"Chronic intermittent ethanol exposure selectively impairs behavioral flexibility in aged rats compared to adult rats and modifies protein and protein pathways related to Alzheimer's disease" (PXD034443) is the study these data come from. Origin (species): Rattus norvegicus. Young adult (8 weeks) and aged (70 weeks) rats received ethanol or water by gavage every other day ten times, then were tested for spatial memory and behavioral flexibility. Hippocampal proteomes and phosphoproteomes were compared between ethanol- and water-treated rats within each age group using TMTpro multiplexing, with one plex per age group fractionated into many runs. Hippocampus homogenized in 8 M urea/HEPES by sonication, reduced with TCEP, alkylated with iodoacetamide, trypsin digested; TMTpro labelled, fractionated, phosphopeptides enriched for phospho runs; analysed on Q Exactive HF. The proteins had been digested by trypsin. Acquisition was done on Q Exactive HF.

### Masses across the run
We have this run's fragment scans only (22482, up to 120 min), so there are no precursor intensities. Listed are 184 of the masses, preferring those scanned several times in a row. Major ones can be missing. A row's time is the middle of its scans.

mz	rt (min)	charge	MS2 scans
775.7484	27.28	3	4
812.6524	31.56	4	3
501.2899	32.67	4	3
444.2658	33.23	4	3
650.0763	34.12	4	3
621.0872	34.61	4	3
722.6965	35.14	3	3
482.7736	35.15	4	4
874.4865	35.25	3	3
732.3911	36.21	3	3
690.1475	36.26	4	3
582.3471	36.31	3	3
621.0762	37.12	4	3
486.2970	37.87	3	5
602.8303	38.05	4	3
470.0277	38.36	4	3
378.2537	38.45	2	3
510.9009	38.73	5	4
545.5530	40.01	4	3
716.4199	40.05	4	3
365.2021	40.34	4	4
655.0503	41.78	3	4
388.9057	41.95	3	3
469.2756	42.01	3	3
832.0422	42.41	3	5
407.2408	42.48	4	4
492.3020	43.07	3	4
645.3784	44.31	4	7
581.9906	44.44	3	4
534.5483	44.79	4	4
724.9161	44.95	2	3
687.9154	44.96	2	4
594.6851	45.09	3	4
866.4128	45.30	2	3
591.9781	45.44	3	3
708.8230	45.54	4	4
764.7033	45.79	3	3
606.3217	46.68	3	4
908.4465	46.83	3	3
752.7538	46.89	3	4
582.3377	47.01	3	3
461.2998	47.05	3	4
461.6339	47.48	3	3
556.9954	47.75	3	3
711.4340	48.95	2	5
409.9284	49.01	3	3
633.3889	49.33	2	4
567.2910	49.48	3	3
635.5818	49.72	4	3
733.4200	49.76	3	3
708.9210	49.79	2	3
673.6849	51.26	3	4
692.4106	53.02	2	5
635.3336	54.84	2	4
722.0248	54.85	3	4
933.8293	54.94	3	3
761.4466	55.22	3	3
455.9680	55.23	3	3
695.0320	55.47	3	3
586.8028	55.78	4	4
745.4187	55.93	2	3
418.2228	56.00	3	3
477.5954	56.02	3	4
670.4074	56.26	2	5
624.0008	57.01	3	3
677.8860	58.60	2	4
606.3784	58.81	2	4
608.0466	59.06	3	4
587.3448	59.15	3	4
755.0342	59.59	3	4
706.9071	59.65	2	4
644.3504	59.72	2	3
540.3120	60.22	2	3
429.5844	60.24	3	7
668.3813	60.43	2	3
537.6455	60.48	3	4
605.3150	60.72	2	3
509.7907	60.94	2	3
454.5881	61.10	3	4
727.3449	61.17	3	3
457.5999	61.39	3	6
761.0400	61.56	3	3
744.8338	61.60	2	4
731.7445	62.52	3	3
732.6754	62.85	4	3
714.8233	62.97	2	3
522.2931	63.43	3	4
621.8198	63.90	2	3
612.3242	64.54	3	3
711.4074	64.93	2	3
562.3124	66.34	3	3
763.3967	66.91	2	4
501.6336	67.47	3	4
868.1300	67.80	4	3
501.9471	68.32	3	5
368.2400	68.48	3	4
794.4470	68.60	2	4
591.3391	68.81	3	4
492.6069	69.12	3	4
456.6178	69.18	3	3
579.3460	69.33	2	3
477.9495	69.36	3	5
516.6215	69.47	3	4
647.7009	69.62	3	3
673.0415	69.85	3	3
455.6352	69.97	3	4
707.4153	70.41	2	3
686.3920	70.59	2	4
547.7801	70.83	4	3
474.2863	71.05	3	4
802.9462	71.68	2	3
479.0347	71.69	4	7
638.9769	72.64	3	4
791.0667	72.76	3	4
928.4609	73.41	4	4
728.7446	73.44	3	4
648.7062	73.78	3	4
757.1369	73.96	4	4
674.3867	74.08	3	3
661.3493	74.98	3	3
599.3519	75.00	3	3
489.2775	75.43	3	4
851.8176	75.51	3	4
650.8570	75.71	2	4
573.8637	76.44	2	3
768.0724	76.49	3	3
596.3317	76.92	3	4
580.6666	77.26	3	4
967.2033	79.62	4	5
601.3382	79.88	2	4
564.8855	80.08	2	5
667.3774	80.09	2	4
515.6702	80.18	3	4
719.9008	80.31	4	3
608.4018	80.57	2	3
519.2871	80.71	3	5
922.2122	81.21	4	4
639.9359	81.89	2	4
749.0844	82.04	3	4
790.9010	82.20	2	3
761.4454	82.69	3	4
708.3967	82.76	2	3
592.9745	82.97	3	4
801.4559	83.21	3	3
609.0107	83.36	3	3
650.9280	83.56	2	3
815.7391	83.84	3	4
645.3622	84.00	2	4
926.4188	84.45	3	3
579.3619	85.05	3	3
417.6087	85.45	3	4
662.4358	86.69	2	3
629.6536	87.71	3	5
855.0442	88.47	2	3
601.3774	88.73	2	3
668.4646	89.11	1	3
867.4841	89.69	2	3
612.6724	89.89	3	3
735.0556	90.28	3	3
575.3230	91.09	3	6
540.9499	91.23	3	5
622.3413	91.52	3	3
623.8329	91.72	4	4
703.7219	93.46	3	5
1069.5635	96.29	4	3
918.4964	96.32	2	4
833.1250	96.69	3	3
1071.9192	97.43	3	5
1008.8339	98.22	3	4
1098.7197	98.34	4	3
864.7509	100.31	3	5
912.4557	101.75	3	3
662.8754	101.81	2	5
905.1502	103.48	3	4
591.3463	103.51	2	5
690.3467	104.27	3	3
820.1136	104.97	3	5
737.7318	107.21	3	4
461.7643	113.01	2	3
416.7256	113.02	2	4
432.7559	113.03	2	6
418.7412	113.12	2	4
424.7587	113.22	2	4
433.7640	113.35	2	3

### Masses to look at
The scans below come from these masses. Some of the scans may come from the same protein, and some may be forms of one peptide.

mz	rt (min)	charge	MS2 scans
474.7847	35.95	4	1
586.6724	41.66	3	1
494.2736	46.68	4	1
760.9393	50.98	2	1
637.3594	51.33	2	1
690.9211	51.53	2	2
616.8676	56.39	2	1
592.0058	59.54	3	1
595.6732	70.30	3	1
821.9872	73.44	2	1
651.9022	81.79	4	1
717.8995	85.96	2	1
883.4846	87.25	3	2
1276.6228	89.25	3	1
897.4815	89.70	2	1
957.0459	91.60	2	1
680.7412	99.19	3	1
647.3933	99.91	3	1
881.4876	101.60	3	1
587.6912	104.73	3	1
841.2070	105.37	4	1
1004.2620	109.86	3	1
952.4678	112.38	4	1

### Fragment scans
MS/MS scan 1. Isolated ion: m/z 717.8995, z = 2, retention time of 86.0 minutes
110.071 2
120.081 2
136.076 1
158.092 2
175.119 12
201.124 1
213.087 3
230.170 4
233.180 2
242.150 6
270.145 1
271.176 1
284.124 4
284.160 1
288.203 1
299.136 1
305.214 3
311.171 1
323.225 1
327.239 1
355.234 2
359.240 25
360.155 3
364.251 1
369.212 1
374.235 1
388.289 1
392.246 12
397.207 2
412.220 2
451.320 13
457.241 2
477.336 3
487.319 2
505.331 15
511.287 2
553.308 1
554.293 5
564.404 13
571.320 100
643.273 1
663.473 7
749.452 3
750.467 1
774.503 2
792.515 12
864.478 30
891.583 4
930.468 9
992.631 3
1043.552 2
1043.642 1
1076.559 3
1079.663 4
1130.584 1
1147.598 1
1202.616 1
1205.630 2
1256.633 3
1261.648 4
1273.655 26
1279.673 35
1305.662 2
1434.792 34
What each peak is: 571.320 y5, 1434.792 p, 864.478 b5, 359.240 y3, 505.331 b2, 392.246 b1, 175.119 y1, 930.468 y8, 554.293 y5-NH3, 284.124 int(PDA), 477.336 a2, 1076.559 b7, 305.214 whole tag, 213.087 int(DP), 749.452 b4, 360.155 int(PFD), 487.319 b2-H2O, 1043.552 y9, 397.207 int(PDAI), 158.092 y1-NH3, 457.241 y4-NH3, 120.081 imm F, 271.176 y2-NH3, 1147.598 b8, 364.251 a1, 553.308 y5-H2O, 643.273 int(PFDPDA), 288.203 y2
Candidate peptides:
1. (+304.21)-SLPFDPDAIR - high, 99%
From: BMP/retinoic acid-inducible neural-specific protein 2 (Brinp2, Q8K1M8)

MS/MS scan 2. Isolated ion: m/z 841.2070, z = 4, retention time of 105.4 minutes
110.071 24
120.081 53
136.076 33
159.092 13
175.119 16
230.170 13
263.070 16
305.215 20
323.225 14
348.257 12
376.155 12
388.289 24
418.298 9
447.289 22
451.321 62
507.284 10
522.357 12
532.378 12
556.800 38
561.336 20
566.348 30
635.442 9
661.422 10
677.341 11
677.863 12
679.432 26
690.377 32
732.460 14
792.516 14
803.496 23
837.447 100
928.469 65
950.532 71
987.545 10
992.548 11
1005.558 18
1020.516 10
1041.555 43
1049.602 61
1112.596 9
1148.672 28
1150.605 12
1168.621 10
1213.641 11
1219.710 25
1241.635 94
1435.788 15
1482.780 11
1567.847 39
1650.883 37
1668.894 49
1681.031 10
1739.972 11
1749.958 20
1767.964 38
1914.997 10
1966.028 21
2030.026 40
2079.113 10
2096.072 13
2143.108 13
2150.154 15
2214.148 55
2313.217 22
What each peak is: 837.447 y7, 950.532 y8, 1049.602 y9, 2214.148 b14, 120.081 imm F, 1668.894 b9, 2030.026 b12, 1567.847 b8, 1767.964 b10, 1650.883 b9-H2O, 690.377 y6, 1148.672 y10, 1219.710 y11, 2313.217 b15, 1966.028 b12-CH4SO, 1749.958 b10-H2O, 305.215 whole tag, 561.336 y5, 175.119 y1, 263.070 int(M(+15.99)D), 2150.154 b14-CH4SO, 2143.108 b13, 532.378 b2, 376.155 int(M(+15.99)DL), 1739.972 a10, 677.341 b12^3, 1914.997 b11, 1020.516 b6, 2079.113 b13-CH4SO, 661.422 b3
Candidate peptides:
1. VK(+304.21)EDEDDK(+304.21)TVM(+15.99)DLAVVLFETATLR - high, 99%
From: Endoplasmin (Hsp90b1, Q66HD0)

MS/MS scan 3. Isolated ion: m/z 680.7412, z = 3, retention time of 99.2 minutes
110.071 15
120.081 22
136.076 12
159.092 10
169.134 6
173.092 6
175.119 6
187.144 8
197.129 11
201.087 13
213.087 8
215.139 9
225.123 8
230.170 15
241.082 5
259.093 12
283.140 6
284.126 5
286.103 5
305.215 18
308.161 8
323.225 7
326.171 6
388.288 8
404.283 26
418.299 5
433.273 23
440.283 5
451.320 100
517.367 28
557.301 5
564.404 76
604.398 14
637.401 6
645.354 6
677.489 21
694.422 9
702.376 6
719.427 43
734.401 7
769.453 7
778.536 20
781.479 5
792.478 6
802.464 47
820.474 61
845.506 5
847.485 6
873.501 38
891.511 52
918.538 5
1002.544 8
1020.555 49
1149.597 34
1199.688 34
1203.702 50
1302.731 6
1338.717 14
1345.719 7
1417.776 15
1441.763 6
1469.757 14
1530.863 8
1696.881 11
What each peak is: 451.320 y1, 564.404 y2, 820.474 b5, 891.511 b6, 1020.555 b7, 802.464 b5-H2O, 719.427 b4, 873.501 b6-H2O, 1149.597 b8, 517.367 b2, 404.283 b1, 677.489 y3, 778.536 y4, 305.215 whole tag, 604.398 b3, 201.087 int(AE), 259.093 int(EE), 197.129 int(LT-H2O), 215.139 int(LT), 1002.544 b7-H2O, 187.144 int(LT-CO), 1345.719 b10-H2O, 792.478 a5, 173.092 int(TA), 241.082 int(EE-H2O)
Candidate peptides:
1. (+304.21)-VISDTAEELTLIK(+304.21) - high, 99%
From: Solute carrier family 2, facilitated glucose transporter member 12 (Slc2a12, A0A8I6A9T2)

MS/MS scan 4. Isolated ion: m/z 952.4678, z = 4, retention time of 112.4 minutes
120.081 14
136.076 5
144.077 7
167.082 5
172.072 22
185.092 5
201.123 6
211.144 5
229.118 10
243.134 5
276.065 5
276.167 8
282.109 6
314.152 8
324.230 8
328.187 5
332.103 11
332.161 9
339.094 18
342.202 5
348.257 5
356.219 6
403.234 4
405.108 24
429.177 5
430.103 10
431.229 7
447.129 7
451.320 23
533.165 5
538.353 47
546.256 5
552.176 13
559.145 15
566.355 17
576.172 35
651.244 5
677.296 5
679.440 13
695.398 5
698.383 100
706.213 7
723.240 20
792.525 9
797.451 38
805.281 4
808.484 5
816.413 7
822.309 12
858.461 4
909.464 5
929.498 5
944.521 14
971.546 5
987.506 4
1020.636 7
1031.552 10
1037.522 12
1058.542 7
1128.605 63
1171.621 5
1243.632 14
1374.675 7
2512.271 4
What each peak is: none
Candidate peptides: no reliable match

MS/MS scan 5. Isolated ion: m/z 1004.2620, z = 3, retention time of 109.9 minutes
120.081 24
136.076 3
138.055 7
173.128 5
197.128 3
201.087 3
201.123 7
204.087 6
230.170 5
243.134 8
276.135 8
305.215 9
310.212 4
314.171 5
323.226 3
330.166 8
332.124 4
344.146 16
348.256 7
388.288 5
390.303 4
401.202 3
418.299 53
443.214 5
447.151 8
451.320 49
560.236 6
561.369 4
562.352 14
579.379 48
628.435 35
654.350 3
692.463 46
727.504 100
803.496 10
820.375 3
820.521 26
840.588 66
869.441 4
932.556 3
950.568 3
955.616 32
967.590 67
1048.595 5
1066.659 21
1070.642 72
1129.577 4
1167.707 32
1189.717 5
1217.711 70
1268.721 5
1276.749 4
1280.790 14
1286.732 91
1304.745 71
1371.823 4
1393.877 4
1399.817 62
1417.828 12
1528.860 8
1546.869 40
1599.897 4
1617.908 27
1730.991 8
What each peak is: 727.504 b4, 1286.732 b9-H2O, 1070.642 b7, 1304.745 b9, 1217.711 b8, 967.590 y5, 840.588 b5, 1399.817 b10-H2O, 418.299 b1, 451.320 y1, 579.379 y2, 692.463 y3, 1546.869 b11, 628.435 b3, 955.616 b6, 1167.707 y7, 1617.908 b12, 820.521 y4, 120.081 imm F, 1066.659 y6, 344.146 int(LDD), 562.352 y2-NH3, 1280.790 y8, 1417.828 b10, 803.496 y4-NH3, 305.215 whole tag, 1528.860 b11-H2O, 243.134 int(LE), 330.166 int(SLE), 276.135 int(FQ), 1730.991 b13, 201.123 int(SL), 314.171 int(LEA), 173.128 int(SL-CO), 443.214 int(VLDD), 1189.717 a8, 1393.877 y9, 1276.749 a9, 390.303 a1, 1599.897 b12-H2O, 310.212 int(PLV), 561.369 y2-H2O, 201.087 int(EA), 950.568 y5-NH3, 401.202 int(SLEA)
Candidate peptides:
1. (+304.21)-LPLVLDDFSLEALLTVFQLQK(+304.21) - high, 99%
From: Neurotensin/neuromedin N (Nts, P20068)

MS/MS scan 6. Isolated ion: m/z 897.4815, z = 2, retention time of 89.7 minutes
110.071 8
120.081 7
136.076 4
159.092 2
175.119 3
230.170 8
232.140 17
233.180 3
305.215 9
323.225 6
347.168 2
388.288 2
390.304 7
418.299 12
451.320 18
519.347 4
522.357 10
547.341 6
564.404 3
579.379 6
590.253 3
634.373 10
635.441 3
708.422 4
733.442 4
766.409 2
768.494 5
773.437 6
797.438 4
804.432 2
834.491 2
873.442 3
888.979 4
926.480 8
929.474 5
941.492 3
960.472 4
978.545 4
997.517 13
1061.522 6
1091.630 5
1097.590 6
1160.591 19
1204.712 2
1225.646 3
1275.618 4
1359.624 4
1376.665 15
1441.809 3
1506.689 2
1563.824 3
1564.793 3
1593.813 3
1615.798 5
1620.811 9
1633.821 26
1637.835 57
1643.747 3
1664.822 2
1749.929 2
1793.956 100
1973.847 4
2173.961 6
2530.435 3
What each peak is: 1793.956 p, 1160.591 y12, 232.140 y2, 1376.665 y14, 418.299 b1, 634.373 b3, 305.215 whole tag, 390.304 a1, 1061.522 y11, 1091.630 b8, 733.442 b4, 1275.618 y13, 978.545 b7, 519.347 b2, 960.472 y10, 590.253 y6, 175.119 y1, 873.442 y9, 347.168 y3, 834.491 b5, 1204.712 b9
Candidate peptides:
1. (+304.21)-ITDVTSGLLGGEDGR - high, 99%
From: Phosphatidylinositol-glycan-specific phospholipase D (Gpld1, A6KLE5)

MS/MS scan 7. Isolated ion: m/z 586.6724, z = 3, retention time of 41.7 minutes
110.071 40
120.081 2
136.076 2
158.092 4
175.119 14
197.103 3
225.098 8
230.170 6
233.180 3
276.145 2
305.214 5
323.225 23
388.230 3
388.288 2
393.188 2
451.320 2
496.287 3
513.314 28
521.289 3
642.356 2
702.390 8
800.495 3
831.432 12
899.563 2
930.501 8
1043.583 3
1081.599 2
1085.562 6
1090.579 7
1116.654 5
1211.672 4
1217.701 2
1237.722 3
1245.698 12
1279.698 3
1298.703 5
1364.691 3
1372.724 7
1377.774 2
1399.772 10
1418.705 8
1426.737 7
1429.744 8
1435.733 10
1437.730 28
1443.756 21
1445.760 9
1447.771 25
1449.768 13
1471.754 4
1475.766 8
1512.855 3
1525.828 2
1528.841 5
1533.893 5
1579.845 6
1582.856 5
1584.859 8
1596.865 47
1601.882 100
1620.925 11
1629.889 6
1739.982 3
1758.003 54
What each peak is: 1758.003 p, 513.314 y5, 175.119 y1, 1245.698 b5, 1399.772 b7, 305.214 whole tag, 1116.654 b4, 158.092 y1-NH3, 1512.855 b8, 521.289 b2, 1237.722 y8, 496.287 y5-NH3, 1217.701 a5, 642.356 y6, 136.076 imm Y
Candidate peptides:
1. (+304.21)-SEYK(+304.21)EPGIAR - fairly high, 90%
From: Slit guidance ligand 2 (Slit2, A0A8I6A6K5)
Probably mixed in: (+304.21)-HSVSIVESNLGVGR, 3+, precursor 586.67. Ions: 388.230 y4, 702.390 y7, 831.432 y8, 930.501 y9, 1043.583 y10

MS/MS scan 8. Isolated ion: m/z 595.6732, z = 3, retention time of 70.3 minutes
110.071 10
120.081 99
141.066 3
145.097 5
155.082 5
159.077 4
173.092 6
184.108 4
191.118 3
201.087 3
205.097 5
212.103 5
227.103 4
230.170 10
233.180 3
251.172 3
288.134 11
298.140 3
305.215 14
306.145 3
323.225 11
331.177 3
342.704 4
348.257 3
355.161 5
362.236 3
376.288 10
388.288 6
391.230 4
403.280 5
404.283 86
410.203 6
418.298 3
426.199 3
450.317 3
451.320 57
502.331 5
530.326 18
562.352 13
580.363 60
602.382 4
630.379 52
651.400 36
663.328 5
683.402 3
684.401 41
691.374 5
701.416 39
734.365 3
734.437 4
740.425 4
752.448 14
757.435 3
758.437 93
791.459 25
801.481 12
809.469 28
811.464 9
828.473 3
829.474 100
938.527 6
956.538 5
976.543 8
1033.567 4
What each peak is: 829.474 b6, 120.081 imm F, 758.437 b5, 404.283 b1, 580.363 y2, 451.320 y1, 630.379 b3, 701.416 b4, 651.400 y3, 809.469 y5, 791.459 y5-H2O, 305.215 whole tag, 752.448 y4, 562.352 y2-H2O, 801.481 a6, 288.134 int(FGT-H2O), 376.288 a1, 811.464 b6-H2O, 976.543 b7, 173.092 int(TA), 938.527 y6-H2O, 155.082 int(TA-H2O), 956.538 y6, 145.097 int(TA-CO), 355.161 int(PEAG), 691.374 y11^2, 205.097 int(FG), 734.437 y4-H2O, 159.077 int(GT), 740.425 b5-H2O, 602.382 a3, 1033.567 b8, 227.103 int(PE), 683.402 b4-H2O, 298.140 int(PEA), 141.066 int(GT-H2O), 306.145 int(FGT), 201.087 int(EA), 426.199 int(PEAGA)
Candidate peptides:
1. (+304.21)-VPEAGAFGTAEK(+304.21) - high, 99%
From: TNFAIP3-interacting protein 1 (Tnip1, A6HEJ9)

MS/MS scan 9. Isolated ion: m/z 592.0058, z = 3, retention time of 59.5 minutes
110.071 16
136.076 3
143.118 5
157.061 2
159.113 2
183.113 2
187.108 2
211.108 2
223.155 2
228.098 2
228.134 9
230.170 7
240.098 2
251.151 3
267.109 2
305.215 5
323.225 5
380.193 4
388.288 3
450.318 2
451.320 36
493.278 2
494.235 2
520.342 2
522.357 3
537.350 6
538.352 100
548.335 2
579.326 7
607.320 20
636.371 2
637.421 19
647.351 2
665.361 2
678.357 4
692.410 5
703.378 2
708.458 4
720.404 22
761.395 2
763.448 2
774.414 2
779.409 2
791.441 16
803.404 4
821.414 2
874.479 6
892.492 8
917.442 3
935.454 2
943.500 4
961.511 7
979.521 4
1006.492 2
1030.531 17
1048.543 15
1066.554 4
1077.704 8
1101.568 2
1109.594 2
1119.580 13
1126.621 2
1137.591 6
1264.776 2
What each peak is: 538.352 y2, 451.320 y1, 720.404 b6, 607.320 b5, 637.421 y3, 791.441 b7, 110.071 imm H, 1048.543 b10-H2O, 1119.580 b11-H2O, 228.134 b2, 892.492 b8, 579.326 a5, 961.511 b9-H2O, 1137.591 b11, 874.479 b8-H2O, 305.215 whole tag, 692.410 a6, 380.193 int(LEH), 979.521 b9, 708.458 y4, 1066.554 b10, 251.151 int(HI), 187.108 int(VS), 520.342 y2-H2O, 763.448 a7, 267.109 int(EH), 703.378 b6-NH3, 494.235 int(NLEH), 211.108 b2-NH3, 1109.594 a11, 774.414 b7-NH3, 159.113 int(VS-CO), 493.278 int(LEHI), 223.155 int(HI-CO)
Candidate peptides:
1. LNLEHIATSSAVSK(+304.21) - high, 99%
From: Vacuolar protein sorting-associated protein 35 (Vps35, A0A8I6AI89)

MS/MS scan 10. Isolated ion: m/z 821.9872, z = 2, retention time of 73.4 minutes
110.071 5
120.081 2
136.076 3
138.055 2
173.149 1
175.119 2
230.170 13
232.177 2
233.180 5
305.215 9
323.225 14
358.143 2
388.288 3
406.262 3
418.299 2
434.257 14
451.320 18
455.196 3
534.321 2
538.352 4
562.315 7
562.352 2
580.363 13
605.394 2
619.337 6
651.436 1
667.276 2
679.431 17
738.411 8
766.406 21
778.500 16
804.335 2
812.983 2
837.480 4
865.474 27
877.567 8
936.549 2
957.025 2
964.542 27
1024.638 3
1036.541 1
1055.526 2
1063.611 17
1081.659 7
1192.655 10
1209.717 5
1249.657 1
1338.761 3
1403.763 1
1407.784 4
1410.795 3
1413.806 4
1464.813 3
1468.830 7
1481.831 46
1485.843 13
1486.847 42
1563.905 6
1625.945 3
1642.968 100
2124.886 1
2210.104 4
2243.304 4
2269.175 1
What each peak is: 1642.968 p, 865.474 b5, 964.542 b6, 766.406 b4, 451.320 y1, 679.431 y3, 1063.611 b7, 778.500 y4, 434.257 b1, 580.363 y2, 1192.655 b8, 305.215 whole tag, 738.411 a4, 877.567 y5, 562.315 b2, 1081.659 y7, 619.337 b3, 1209.717 y8, 837.480 a5, 406.262 a1, 1024.638 y6, 120.081 imm F, 812.983 p-H2O^2, 936.549 a6, 562.352 y2-H2O, 534.321 a2
Candidate peptides:
1. (+304.21)-EQGFVVVEK(+304.21) - high, 99%
From: Nuclear receptor coactivator 7 (Ncoa7, F1LWN1)

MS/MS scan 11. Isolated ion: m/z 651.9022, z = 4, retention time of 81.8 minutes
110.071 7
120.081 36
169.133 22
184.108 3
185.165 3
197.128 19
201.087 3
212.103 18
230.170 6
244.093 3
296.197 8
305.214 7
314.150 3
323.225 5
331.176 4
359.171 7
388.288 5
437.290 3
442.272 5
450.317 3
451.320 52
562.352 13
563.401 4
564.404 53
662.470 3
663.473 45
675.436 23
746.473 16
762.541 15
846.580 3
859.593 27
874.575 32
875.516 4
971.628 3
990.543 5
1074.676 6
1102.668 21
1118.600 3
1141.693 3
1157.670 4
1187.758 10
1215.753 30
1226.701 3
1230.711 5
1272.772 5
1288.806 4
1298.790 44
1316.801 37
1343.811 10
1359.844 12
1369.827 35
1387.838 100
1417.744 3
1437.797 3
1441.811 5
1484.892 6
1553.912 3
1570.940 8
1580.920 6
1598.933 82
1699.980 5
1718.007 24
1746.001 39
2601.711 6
What each peak is: 1387.838 b7, 1598.933 b9, 564.404 y2, 451.320 y1, 663.473 y3, 1298.790 b6-H2O, 1746.001 b10, 1316.801 b6, 120.081 imm F, 1369.827 b7-H2O, 874.575 b2, 1215.753 b5, 859.593 y5, 1718.007 a10, 169.133 int(PV-CO), 1102.668 b4, 197.128 int(PV), 212.103 int(PN), 762.541 y4, 1359.844 a7, 1187.758 a5, 296.197 int(PVV), 1570.940 a9, 359.171 int(PNF), 305.214 whole tag, 110.071 imm H, 1484.892 b8, 1074.676 a4, 1580.920 b9-H2O, 442.272 b1, 1288.806 y9, 184.108 int(PN-CO), 971.628 b3, 846.580 a2
Candidate peptides:
1. (+304.21)-HK(+304.21)PMLTAPNFPVVIK(+304.21) - high, 99%
From: Synapsin-3 (Syn3, O70441)

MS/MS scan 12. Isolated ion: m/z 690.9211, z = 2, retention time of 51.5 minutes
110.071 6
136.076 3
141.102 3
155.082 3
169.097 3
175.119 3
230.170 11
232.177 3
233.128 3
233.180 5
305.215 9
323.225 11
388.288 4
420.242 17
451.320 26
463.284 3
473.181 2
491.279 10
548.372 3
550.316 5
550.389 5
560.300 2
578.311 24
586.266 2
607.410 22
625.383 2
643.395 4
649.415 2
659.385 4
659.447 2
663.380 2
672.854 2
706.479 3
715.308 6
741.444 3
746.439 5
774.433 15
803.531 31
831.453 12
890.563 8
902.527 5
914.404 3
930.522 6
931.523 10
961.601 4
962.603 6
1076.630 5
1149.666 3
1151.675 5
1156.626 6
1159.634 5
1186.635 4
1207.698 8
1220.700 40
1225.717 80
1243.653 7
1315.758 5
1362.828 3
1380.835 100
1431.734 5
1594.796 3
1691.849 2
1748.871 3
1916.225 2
What each peak is: 1380.835 p, 803.531 y5, 451.320 y1, 578.311 b3, 607.410 y3, 420.242 b1, 774.433 b5, 831.453 b6, 491.279 b2, 305.215 whole tag, 890.563 y6, 930.522 b7, 746.439 a5, 550.389 y2, 550.316 a3, 902.527 a7, 961.601 y7, 463.284 a2, 706.479 y4, 560.300 b3-H2O
Candidate peptides:
1. (+304.21)-DASPVGVK(+304.21) - high, 99%
From: Voltage-dependent calcium channel gamma-2 subunit (Cacng2, Q71RJ2)

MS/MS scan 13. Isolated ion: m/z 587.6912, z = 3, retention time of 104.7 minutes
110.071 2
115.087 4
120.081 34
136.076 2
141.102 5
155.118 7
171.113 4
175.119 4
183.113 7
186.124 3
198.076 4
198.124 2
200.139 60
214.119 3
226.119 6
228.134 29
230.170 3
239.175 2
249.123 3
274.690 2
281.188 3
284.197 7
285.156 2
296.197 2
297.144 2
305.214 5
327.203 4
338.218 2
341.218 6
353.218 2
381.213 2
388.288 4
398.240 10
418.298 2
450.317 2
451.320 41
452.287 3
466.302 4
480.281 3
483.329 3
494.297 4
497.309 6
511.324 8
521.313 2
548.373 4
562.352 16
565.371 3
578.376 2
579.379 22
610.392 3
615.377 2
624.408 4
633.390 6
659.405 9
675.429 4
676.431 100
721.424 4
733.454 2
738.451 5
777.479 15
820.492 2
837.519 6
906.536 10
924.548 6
What each peak is: 676.431 y3, 200.139 a2, 451.320 y1, 120.081 imm F, 228.134 b2, 579.379 y2, 562.352 y2-NH3, 777.479 y4, 398.240 b4, 906.536 y5-H2O, 659.405 y3-NH3, 511.324 b5, 284.197 int(IIG), 924.548 y5, 341.218 b3, 226.119 int(PQ), 837.519 b8, 738.451 b7, 305.214 whole tag, 624.408 b6, 494.297 b5-NH3, 721.424 b7-NH3, 327.203 int(LNV), 171.113 int(IG), 186.124 int(NV-CO), 483.329 a5, 249.123 int(FT), 214.119 int(NV), 381.213 b4-NH3, 198.124 int(PQ-CO), 820.492 b8-NH3
Candidate peptides:
1. NIIGLLNVFTPQK(+304.21) - high, 99%
From: Mitogen-activated protein kinase 8 (Mapk8, P49185)

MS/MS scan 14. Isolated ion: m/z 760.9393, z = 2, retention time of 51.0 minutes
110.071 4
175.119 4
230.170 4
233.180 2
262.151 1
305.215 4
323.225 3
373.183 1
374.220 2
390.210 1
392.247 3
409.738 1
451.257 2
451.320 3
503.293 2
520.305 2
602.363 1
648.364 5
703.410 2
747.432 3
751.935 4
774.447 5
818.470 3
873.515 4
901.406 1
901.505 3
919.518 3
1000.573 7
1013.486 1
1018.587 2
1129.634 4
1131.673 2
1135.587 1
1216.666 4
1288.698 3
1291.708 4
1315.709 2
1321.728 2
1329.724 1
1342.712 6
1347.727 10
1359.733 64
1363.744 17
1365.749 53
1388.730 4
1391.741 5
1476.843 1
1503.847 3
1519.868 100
What each peak is: 1000.573 b7-H2O, 774.447 y7, 648.364 b3, 1129.634 y10, 175.119 y1, 873.515 y8, 751.935 p-H2O^2, 305.215 whole tag, 919.518 b6, 747.432 b4, 392.247 b1, 818.470 b5, 901.505 b6-H2O, 1018.587 b7, 520.305 b2, 703.410 y6, 1131.673 b8, 503.293 y4, 602.363 y5, 390.210 y3, 1329.724 b10-NH3, 262.151 y2, 373.183 y3-NH3
Candidate peptides:
1. (+304.21)-SQQVATVIQSR - high, 99%
From: Vacuolar protein sorting-associated protein 35 (Vps35, A0A8I6AI89)

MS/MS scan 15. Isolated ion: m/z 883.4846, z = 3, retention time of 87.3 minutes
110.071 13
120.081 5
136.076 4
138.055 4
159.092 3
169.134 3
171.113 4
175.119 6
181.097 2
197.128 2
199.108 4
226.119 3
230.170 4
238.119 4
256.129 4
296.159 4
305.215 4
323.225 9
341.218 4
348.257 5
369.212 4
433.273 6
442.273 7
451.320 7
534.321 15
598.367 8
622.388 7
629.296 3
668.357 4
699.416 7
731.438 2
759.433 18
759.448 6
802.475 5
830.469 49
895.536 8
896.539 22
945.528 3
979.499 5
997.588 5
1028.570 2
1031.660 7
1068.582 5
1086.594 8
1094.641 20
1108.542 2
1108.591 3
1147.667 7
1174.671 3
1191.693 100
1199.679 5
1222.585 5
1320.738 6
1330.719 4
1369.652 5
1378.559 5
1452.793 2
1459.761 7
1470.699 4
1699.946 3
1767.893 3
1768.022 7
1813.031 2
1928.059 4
What each peak is: 830.469 b5, 759.433 b4, 534.321 b2, 598.367 y5, 895.536 y8, 699.416 y6, 433.273 b1, 175.119 y1, 802.475 a5, 256.129 int(PTG), 238.119 int(PTG-H2O), 305.215 whole tag, 296.159 int(PPT), 369.212 int(PTGL), 629.296 int(PTGLME), 1108.591 y21^2, 731.438 a4, 1028.570 b7
Candidate peptides:
1. (+304.21)-QTPQAPTGLMEPPTPVTPVVQR - fairly high, 90%
From: Synapsin-3 (Syn3, O70441)

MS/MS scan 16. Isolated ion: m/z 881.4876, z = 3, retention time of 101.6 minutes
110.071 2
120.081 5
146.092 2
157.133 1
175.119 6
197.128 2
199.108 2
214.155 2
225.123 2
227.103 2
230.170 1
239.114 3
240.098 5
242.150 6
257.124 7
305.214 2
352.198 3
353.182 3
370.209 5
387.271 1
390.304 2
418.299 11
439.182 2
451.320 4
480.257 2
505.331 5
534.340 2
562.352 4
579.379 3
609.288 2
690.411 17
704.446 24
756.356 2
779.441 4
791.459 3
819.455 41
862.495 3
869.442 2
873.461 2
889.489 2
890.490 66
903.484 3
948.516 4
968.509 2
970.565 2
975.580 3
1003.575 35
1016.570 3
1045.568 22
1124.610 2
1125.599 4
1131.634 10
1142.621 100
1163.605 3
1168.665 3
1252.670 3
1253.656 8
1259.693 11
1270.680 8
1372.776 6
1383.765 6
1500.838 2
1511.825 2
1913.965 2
What each peak is: 1142.621 y10, 890.490 b6, 819.455 b5, 1003.575 b7, 704.446 y6, 1045.568 y9, 690.411 b4, 1259.693 b9, 418.299 b1, 1131.634 b8, 1270.680 y11, 1253.656 y11-NH3, 257.124 int(QQ), 1372.776 b10, 242.150 int(IQ), 1383.765 y12, 175.119 y1, 370.209 int(IQQ), 120.081 imm F, 505.331 b2, 948.516 y8, 1125.599 y10-NH3, 562.352 b3, 1252.670 y11-H2O, 975.580 a7, 862.495 a6, 791.459 a5, 534.340 y4, 968.509 y17-NH3^2, 305.214 whole tag, 1511.825 y13, 227.103 int(PE), 1124.610 y10-H2O, 439.182 int(PPED), 873.461 b6-NH3, 390.304 a1, 199.108 int(PE-CO), 1500.838 b11, 214.155 int(IQ-CO), 609.288 int(PPEDGL), 387.271 y3
Candidate peptides:
1. (+304.21)-ISGQEAIQQLQPPEDGLFLVR - high, 99%
From: Megakaryocyte-associated tyrosine-protein kinase (Matk, P41243)

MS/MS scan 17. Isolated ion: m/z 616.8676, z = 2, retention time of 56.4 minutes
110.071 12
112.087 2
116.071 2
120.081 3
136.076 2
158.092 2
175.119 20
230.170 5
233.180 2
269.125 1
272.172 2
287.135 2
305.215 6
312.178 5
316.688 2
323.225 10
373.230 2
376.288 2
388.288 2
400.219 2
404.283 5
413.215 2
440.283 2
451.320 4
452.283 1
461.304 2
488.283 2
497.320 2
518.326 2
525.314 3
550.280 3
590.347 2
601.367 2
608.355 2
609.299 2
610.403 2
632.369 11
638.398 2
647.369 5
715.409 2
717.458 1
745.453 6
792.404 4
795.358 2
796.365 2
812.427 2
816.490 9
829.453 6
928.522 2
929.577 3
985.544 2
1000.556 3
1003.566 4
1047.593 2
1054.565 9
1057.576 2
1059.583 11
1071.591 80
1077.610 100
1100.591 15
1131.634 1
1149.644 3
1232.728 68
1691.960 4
What each peak is: 1232.728 p, 175.119 y1, 632.369 b3, 816.490 b5, 305.215 whole tag, 829.453 y7, 745.453 b4, 404.283 b1, 929.577 b6, 158.092 y1-NH3, 812.427 y7-NH3, 376.288 a1, 608.355 p-NH3^2, 715.409 y6, 518.326 b2, 601.367 y5, 488.283 y4, 400.219 y3-NH3, 287.135 y2-NH3, 112.087 imm R-NH3, 717.458 a4
Candidate peptides:
1. (+304.21)-VNNLALER - high, 99%
From: BMP/retinoic acid-inducible neural-specific protein 2 (Brinp2, Q8K1M8)

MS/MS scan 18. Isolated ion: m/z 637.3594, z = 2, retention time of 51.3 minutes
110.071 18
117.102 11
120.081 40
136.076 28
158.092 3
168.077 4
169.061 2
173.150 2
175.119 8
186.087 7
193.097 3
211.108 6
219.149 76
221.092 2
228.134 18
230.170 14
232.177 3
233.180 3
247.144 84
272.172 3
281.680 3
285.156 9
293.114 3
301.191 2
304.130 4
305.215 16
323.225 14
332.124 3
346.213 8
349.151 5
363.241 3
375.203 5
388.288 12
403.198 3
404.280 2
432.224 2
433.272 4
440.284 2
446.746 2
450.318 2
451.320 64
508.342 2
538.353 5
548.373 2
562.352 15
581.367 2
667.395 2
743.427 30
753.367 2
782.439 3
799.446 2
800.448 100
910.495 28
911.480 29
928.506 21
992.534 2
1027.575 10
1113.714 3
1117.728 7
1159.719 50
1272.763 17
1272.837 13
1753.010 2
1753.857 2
What each peak is: 800.448 y4, 247.144 b2, 219.149 a2, 451.320 y1, 120.081 imm F, 743.427 y3, 911.480 y5-NH3, 136.076 imm Y, 910.495 y5-H2O, 928.506 y5, 228.134 int(VQ), 305.215 whole tag, 562.352 y2-H2O, 1027.575 y6, 285.156 int(VQG), 346.213 b3, 186.087 int(QG), 349.151 int(QGY), 375.203 int(FVQ), 782.439 y4-H2O, 193.097 int(GY-CO), 293.114 int(YE), 158.092 int(QG-CO), 432.224 int(FVQG), 221.092 int(GY)
Candidate peptides:
1. VFVQGYEK(+304.21) - high, 99%
From: Tyrosine--tRNA ligase, cytoplasmic (Yars1, Q4KM49)

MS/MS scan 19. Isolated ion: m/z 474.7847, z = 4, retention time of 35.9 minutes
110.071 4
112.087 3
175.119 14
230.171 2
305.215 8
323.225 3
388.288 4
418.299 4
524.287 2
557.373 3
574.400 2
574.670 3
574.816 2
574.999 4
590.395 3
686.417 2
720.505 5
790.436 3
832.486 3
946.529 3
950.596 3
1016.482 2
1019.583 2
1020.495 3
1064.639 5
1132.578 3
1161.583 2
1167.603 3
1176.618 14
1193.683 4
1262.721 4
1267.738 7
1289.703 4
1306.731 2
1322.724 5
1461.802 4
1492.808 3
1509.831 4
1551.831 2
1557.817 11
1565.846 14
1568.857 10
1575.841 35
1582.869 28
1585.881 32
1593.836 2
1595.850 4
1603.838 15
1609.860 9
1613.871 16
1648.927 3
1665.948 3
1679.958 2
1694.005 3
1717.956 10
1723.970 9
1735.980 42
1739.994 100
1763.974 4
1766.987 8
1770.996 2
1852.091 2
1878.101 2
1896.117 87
What each peak is: 1896.117 p, 175.119 y1, 1176.618 b7, 305.215 whole tag, 720.505 y3, 1064.639 y6, 1322.724 y8, 1289.703 b8, 418.299 b1, 1193.683 y7, 1461.802 y9-NH3, 112.087 imm R-NH3, 557.373 b2-NH3, 590.395 y2-NH3, 832.486 b4, 946.529 b5, 950.596 y5, 574.670 b9^3, 686.417 b3-NH3, 524.287 b6^2, 574.400 b2
Candidate peptides:
1. (+304.21)-LREENTELK(+304.21)R - fairly high, 90%
From: TNFAIP3-interacting protein 1 (Tnip1, A6HEJ9)

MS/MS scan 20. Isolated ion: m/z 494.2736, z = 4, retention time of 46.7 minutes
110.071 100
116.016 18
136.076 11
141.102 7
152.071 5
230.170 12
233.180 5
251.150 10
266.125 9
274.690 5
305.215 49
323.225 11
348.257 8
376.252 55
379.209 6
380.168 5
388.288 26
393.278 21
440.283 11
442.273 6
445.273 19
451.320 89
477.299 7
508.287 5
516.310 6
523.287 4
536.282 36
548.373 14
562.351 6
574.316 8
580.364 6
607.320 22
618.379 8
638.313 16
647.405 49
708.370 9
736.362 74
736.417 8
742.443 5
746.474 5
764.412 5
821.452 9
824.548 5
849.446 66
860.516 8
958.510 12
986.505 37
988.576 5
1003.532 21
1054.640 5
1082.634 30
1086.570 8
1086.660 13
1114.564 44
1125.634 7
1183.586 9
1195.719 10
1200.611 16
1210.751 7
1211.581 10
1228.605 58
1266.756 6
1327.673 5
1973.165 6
What each peak is: 110.071 imm H, 451.320 y1, 736.362 b4, 849.446 b5, 1228.605 b8, 376.252 b1, 305.215 whole tag, 647.405 y3, 1114.564 b7, 986.505 b6, 536.282 b2, 607.320 b3, 1200.611 a8, 958.510 a6, 251.150 int(LH), 1211.581 b8-NH3, 708.370 a4, 266.125 int(HQ), 821.452 a5, 348.257 a1, 1086.570 a7, 860.516 y5, 1125.634 y7, 379.209 int(LHQ), 380.168 int(HQN), 746.474 y4, 1327.673 b9, 988.576 y6, 508.287 a2
Candidate peptides:
1. (+304.21)-AC(+57.02)AELHQNVN(-17.03)VK(+304.21) - medium, 75%
From: Vacuolar protein sorting-associated protein 35 (Vps35, A0A8I6AI89), if the peptide is right

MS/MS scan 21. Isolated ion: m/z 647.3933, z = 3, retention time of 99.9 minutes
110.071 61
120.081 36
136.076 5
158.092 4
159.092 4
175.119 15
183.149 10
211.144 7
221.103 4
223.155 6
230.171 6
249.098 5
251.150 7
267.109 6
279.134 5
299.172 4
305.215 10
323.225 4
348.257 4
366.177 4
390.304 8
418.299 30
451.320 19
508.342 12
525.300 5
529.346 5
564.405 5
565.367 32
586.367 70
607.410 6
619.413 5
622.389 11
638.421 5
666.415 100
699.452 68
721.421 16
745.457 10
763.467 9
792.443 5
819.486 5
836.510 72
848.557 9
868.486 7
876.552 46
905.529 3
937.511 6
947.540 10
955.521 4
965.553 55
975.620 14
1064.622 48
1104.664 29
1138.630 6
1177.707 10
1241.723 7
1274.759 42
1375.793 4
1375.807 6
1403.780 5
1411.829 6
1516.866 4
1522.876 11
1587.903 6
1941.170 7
What each peak is: 666.415 b3, 836.510 y7, 586.367 y5, 699.452 y6, 110.071 imm H, 965.553 y8, 1064.622 y9, 876.552 b5, 1274.759 y11, 120.081 imm F, 565.367 b2, 418.299 b1, 1104.664 b7, 175.119 y1, 975.620 b6, 1522.876 y13, 947.540 y8-H2O, 745.457 b4-H2O, 1177.707 y10, 183.149 int(PI-CO), 305.215 whole tag, 763.467 b4, 848.557 a5, 390.304 a1, 1241.723 b8, 211.144 int(PI), 251.150 int(HL), 1375.807 y12, 267.109 int(EH), 1411.829 b10, 223.155 int(HL-CO), 638.421 a3, 819.486 y7-NH3, 249.098 int(EH-H2O), 529.346 y4, 299.172 int(GLQ), 366.177 int(VEH), 158.092 y1-NH3
Candidate peptides:
1. (+304.21)-IFTPIVEHLGLQIR - high, 99%
From: RNA-binding protein PNO1 (Pno1, Q6VBQ8)
Probably mixed in: (+304.21)-YGPVFSFTMVGK(+304.21), 3+, precursor 647.70. Ions: 451.320 y1, 508.342 y2, 525.300 b2, 607.410 y3, 721.421 b4, 868.486 b5, 955.521 b6

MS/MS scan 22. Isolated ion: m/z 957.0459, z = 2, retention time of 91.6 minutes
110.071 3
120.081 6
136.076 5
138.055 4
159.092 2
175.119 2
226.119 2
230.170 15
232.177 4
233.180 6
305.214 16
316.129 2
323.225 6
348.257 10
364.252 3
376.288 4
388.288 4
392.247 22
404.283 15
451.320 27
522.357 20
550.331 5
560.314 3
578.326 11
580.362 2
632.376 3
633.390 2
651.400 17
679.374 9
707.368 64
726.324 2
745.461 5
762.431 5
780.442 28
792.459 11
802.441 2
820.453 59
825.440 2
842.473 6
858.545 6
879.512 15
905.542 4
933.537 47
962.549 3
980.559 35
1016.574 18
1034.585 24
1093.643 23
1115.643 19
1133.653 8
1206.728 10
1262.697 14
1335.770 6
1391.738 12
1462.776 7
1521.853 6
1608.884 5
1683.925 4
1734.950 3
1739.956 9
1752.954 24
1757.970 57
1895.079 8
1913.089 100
What each peak is: 1913.089 p, 707.368 b3, 820.453 b4, 933.537 b5, 980.559 y6, 780.442 y4, 451.320 y1, 1034.585 b6, 1093.643 y7, 392.247 b1, 522.357 y2, 1115.643 b7-H2O, 1016.574 b6-H2O, 651.400 y3, 305.214 whole tag, 879.512 y5, 1262.697 b8, 1391.738 b9, 578.326 b2, 792.459 a4, 1206.728 y8, 679.374 a3, 1133.653 b7, 1462.776 b10, 1335.770 y9, 1521.853 y10, 550.331 a2, 762.431 y4-H2O, 905.542 a5, 364.252 a1, 560.314 b2-H2O, 962.549 y6-H2O, 316.129 int(WE), 159.092 imm W, 633.390 y3-H2O, 802.441 b4-H2O
Candidate peptides:
1. (+304.21)-SWEIITVEEAK(+304.21) - high, 99%
From: Nuclear receptor coactivator 7 (Ncoa7, F1LWN1)

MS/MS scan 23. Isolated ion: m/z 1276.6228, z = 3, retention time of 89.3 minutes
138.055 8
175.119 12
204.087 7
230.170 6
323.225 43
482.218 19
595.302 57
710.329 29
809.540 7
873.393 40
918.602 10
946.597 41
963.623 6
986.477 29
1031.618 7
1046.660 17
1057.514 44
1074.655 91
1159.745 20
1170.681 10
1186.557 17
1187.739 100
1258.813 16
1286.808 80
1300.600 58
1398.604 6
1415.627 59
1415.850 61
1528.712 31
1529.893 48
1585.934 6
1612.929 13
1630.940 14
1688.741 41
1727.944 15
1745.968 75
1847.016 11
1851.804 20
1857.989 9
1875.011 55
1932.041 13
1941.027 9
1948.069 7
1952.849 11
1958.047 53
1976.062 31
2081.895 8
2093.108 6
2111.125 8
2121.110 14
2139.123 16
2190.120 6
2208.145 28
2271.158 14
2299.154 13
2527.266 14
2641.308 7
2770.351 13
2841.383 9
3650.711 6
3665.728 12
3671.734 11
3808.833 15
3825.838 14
What each peak is: 1875.011 b14, 1958.047 b15-H2O, 1976.062 b15, 2139.123 b16, 2121.110 b16-H2O, 175.119 y1, 1847.016 a14, 1857.989 b14-NH3, 2111.125 a16, 1948.069 a15
Candidate peptides:
1. (+304.21)-RAVAENQPFLIEAMTYRIGHHSTSDDSSAYR isolated at M+1 - low, 55%
From: 2-oxoisovalerate dehydrogenase subunit alpha, mitochondrial (Bckdha, P11960), if the peptide is right

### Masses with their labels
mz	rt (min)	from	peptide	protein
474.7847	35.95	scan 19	(+304.21)-LREENTELK(+304.21)R	Tnip1
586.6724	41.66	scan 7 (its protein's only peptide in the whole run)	(+304.21)-SEYK(+304.21)EPGIAR	Slit2 (rests on one peptide)
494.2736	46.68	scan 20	(+304.21)-AC(+57.02)AELHQNVN(-17.03)VK(+304.21) (uncertain)	Vps35, if the peptide is right
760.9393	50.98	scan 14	(+304.21)-SQQVATVIQSR	Vps35
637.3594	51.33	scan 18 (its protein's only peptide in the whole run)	VFVQGYEK(+304.21)	Yars1 (rests on one peptide)
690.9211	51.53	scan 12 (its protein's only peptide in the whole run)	(+304.21)-DASPVGVK(+304.21)	Cacng2 (rests on one peptide)
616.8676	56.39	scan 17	(+304.21)-VNNLALER	Brinp2
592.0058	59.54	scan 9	LNLEHIATSSAVSK(+304.21)	Vps35
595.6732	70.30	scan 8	(+304.21)-VPEAGAFGTAEK(+304.21)	Tnip1
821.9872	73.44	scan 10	(+304.21)-EQGFVVVEK(+304.21)	Ncoa7
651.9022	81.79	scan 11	(+304.21)-HK(+304.21)PMLTAPNFPVVIK(+304.21)	Syn3
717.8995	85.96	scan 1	(+304.21)-SLPFDPDAIR	Brinp2
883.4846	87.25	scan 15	(+304.21)-QTPQAPTGLMEPPTPVTPVVQR	Syn3
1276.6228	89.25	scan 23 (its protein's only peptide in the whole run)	(+304.21)-RAVAENQPFLIEAMTYRIGHHSTSDDSSAYR isolated at M+1 (uncertain)	Bckdha, if the peptide is right (rests on one peptide)
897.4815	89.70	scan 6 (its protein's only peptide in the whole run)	(+304.21)-ITDVTSGLLGGEDGR	Gpld1 (rests on one peptide)
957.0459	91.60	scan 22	(+304.21)-SWEIITVEEAK(+304.21)	Ncoa7
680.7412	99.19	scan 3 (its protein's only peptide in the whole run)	(+304.21)-VISDTAEELTLIK(+304.21)	Slc2a12 (rests on one peptide)
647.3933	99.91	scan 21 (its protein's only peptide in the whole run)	(+304.21)-IFTPIVEHLGLQIR	Pno1 (rests on one peptide)
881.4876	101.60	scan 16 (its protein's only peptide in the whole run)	(+304.21)-ISGQEAIQQLQPPEDGLFLVR	Matk (rests on one peptide)
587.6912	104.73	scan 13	NIIGLLNVFTPQK(+304.21)	Mapk8
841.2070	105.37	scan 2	VK(+304.21)EDEDDK(+304.21)TVM(+15.99)DLAVVLFETATLR	Hsp90b1
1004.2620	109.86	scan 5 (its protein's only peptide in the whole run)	(+304.21)-LPLVLDDFSLEALLTVFQLQK(+304.21)	Nts (rests on one peptide)
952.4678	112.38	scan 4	unknown	-

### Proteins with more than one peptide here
- Scans 1 and 17: 2 peptides of BMP/retinoic acid-inducible neural-specific protein 2 (Brinp2, Q8K1M8). These scans cover residues 97-104 and 689-698 of its 783 residues.
- Scans 8 and 19: 2 peptides of TNFAIP3-interacting protein 1 (Tnip1, A6HEJ9). These scans cover residues 255-264 and 305-316 of its 649 residues.
- Scans 9 and 14: 2 peptides of Vacuolar protein sorting-associated protein 35 (Vps35, A0A8I6AI89). These scans cover residues 329-339 and 383-396 of its 796 residues. Scan 20 may belong here too.
- Scans 10 and 22: 2 peptides of Nuclear receptor coactivator 7 (Ncoa7, F1LWN1). These scans cover residues 722-730 and 747-757 of its 968 residues.
- Scans 11 and 15: 2 peptides of Synapsin-3 (Syn3, O70441). These scans cover residues 69-90 and 233-247 of its 579 residues.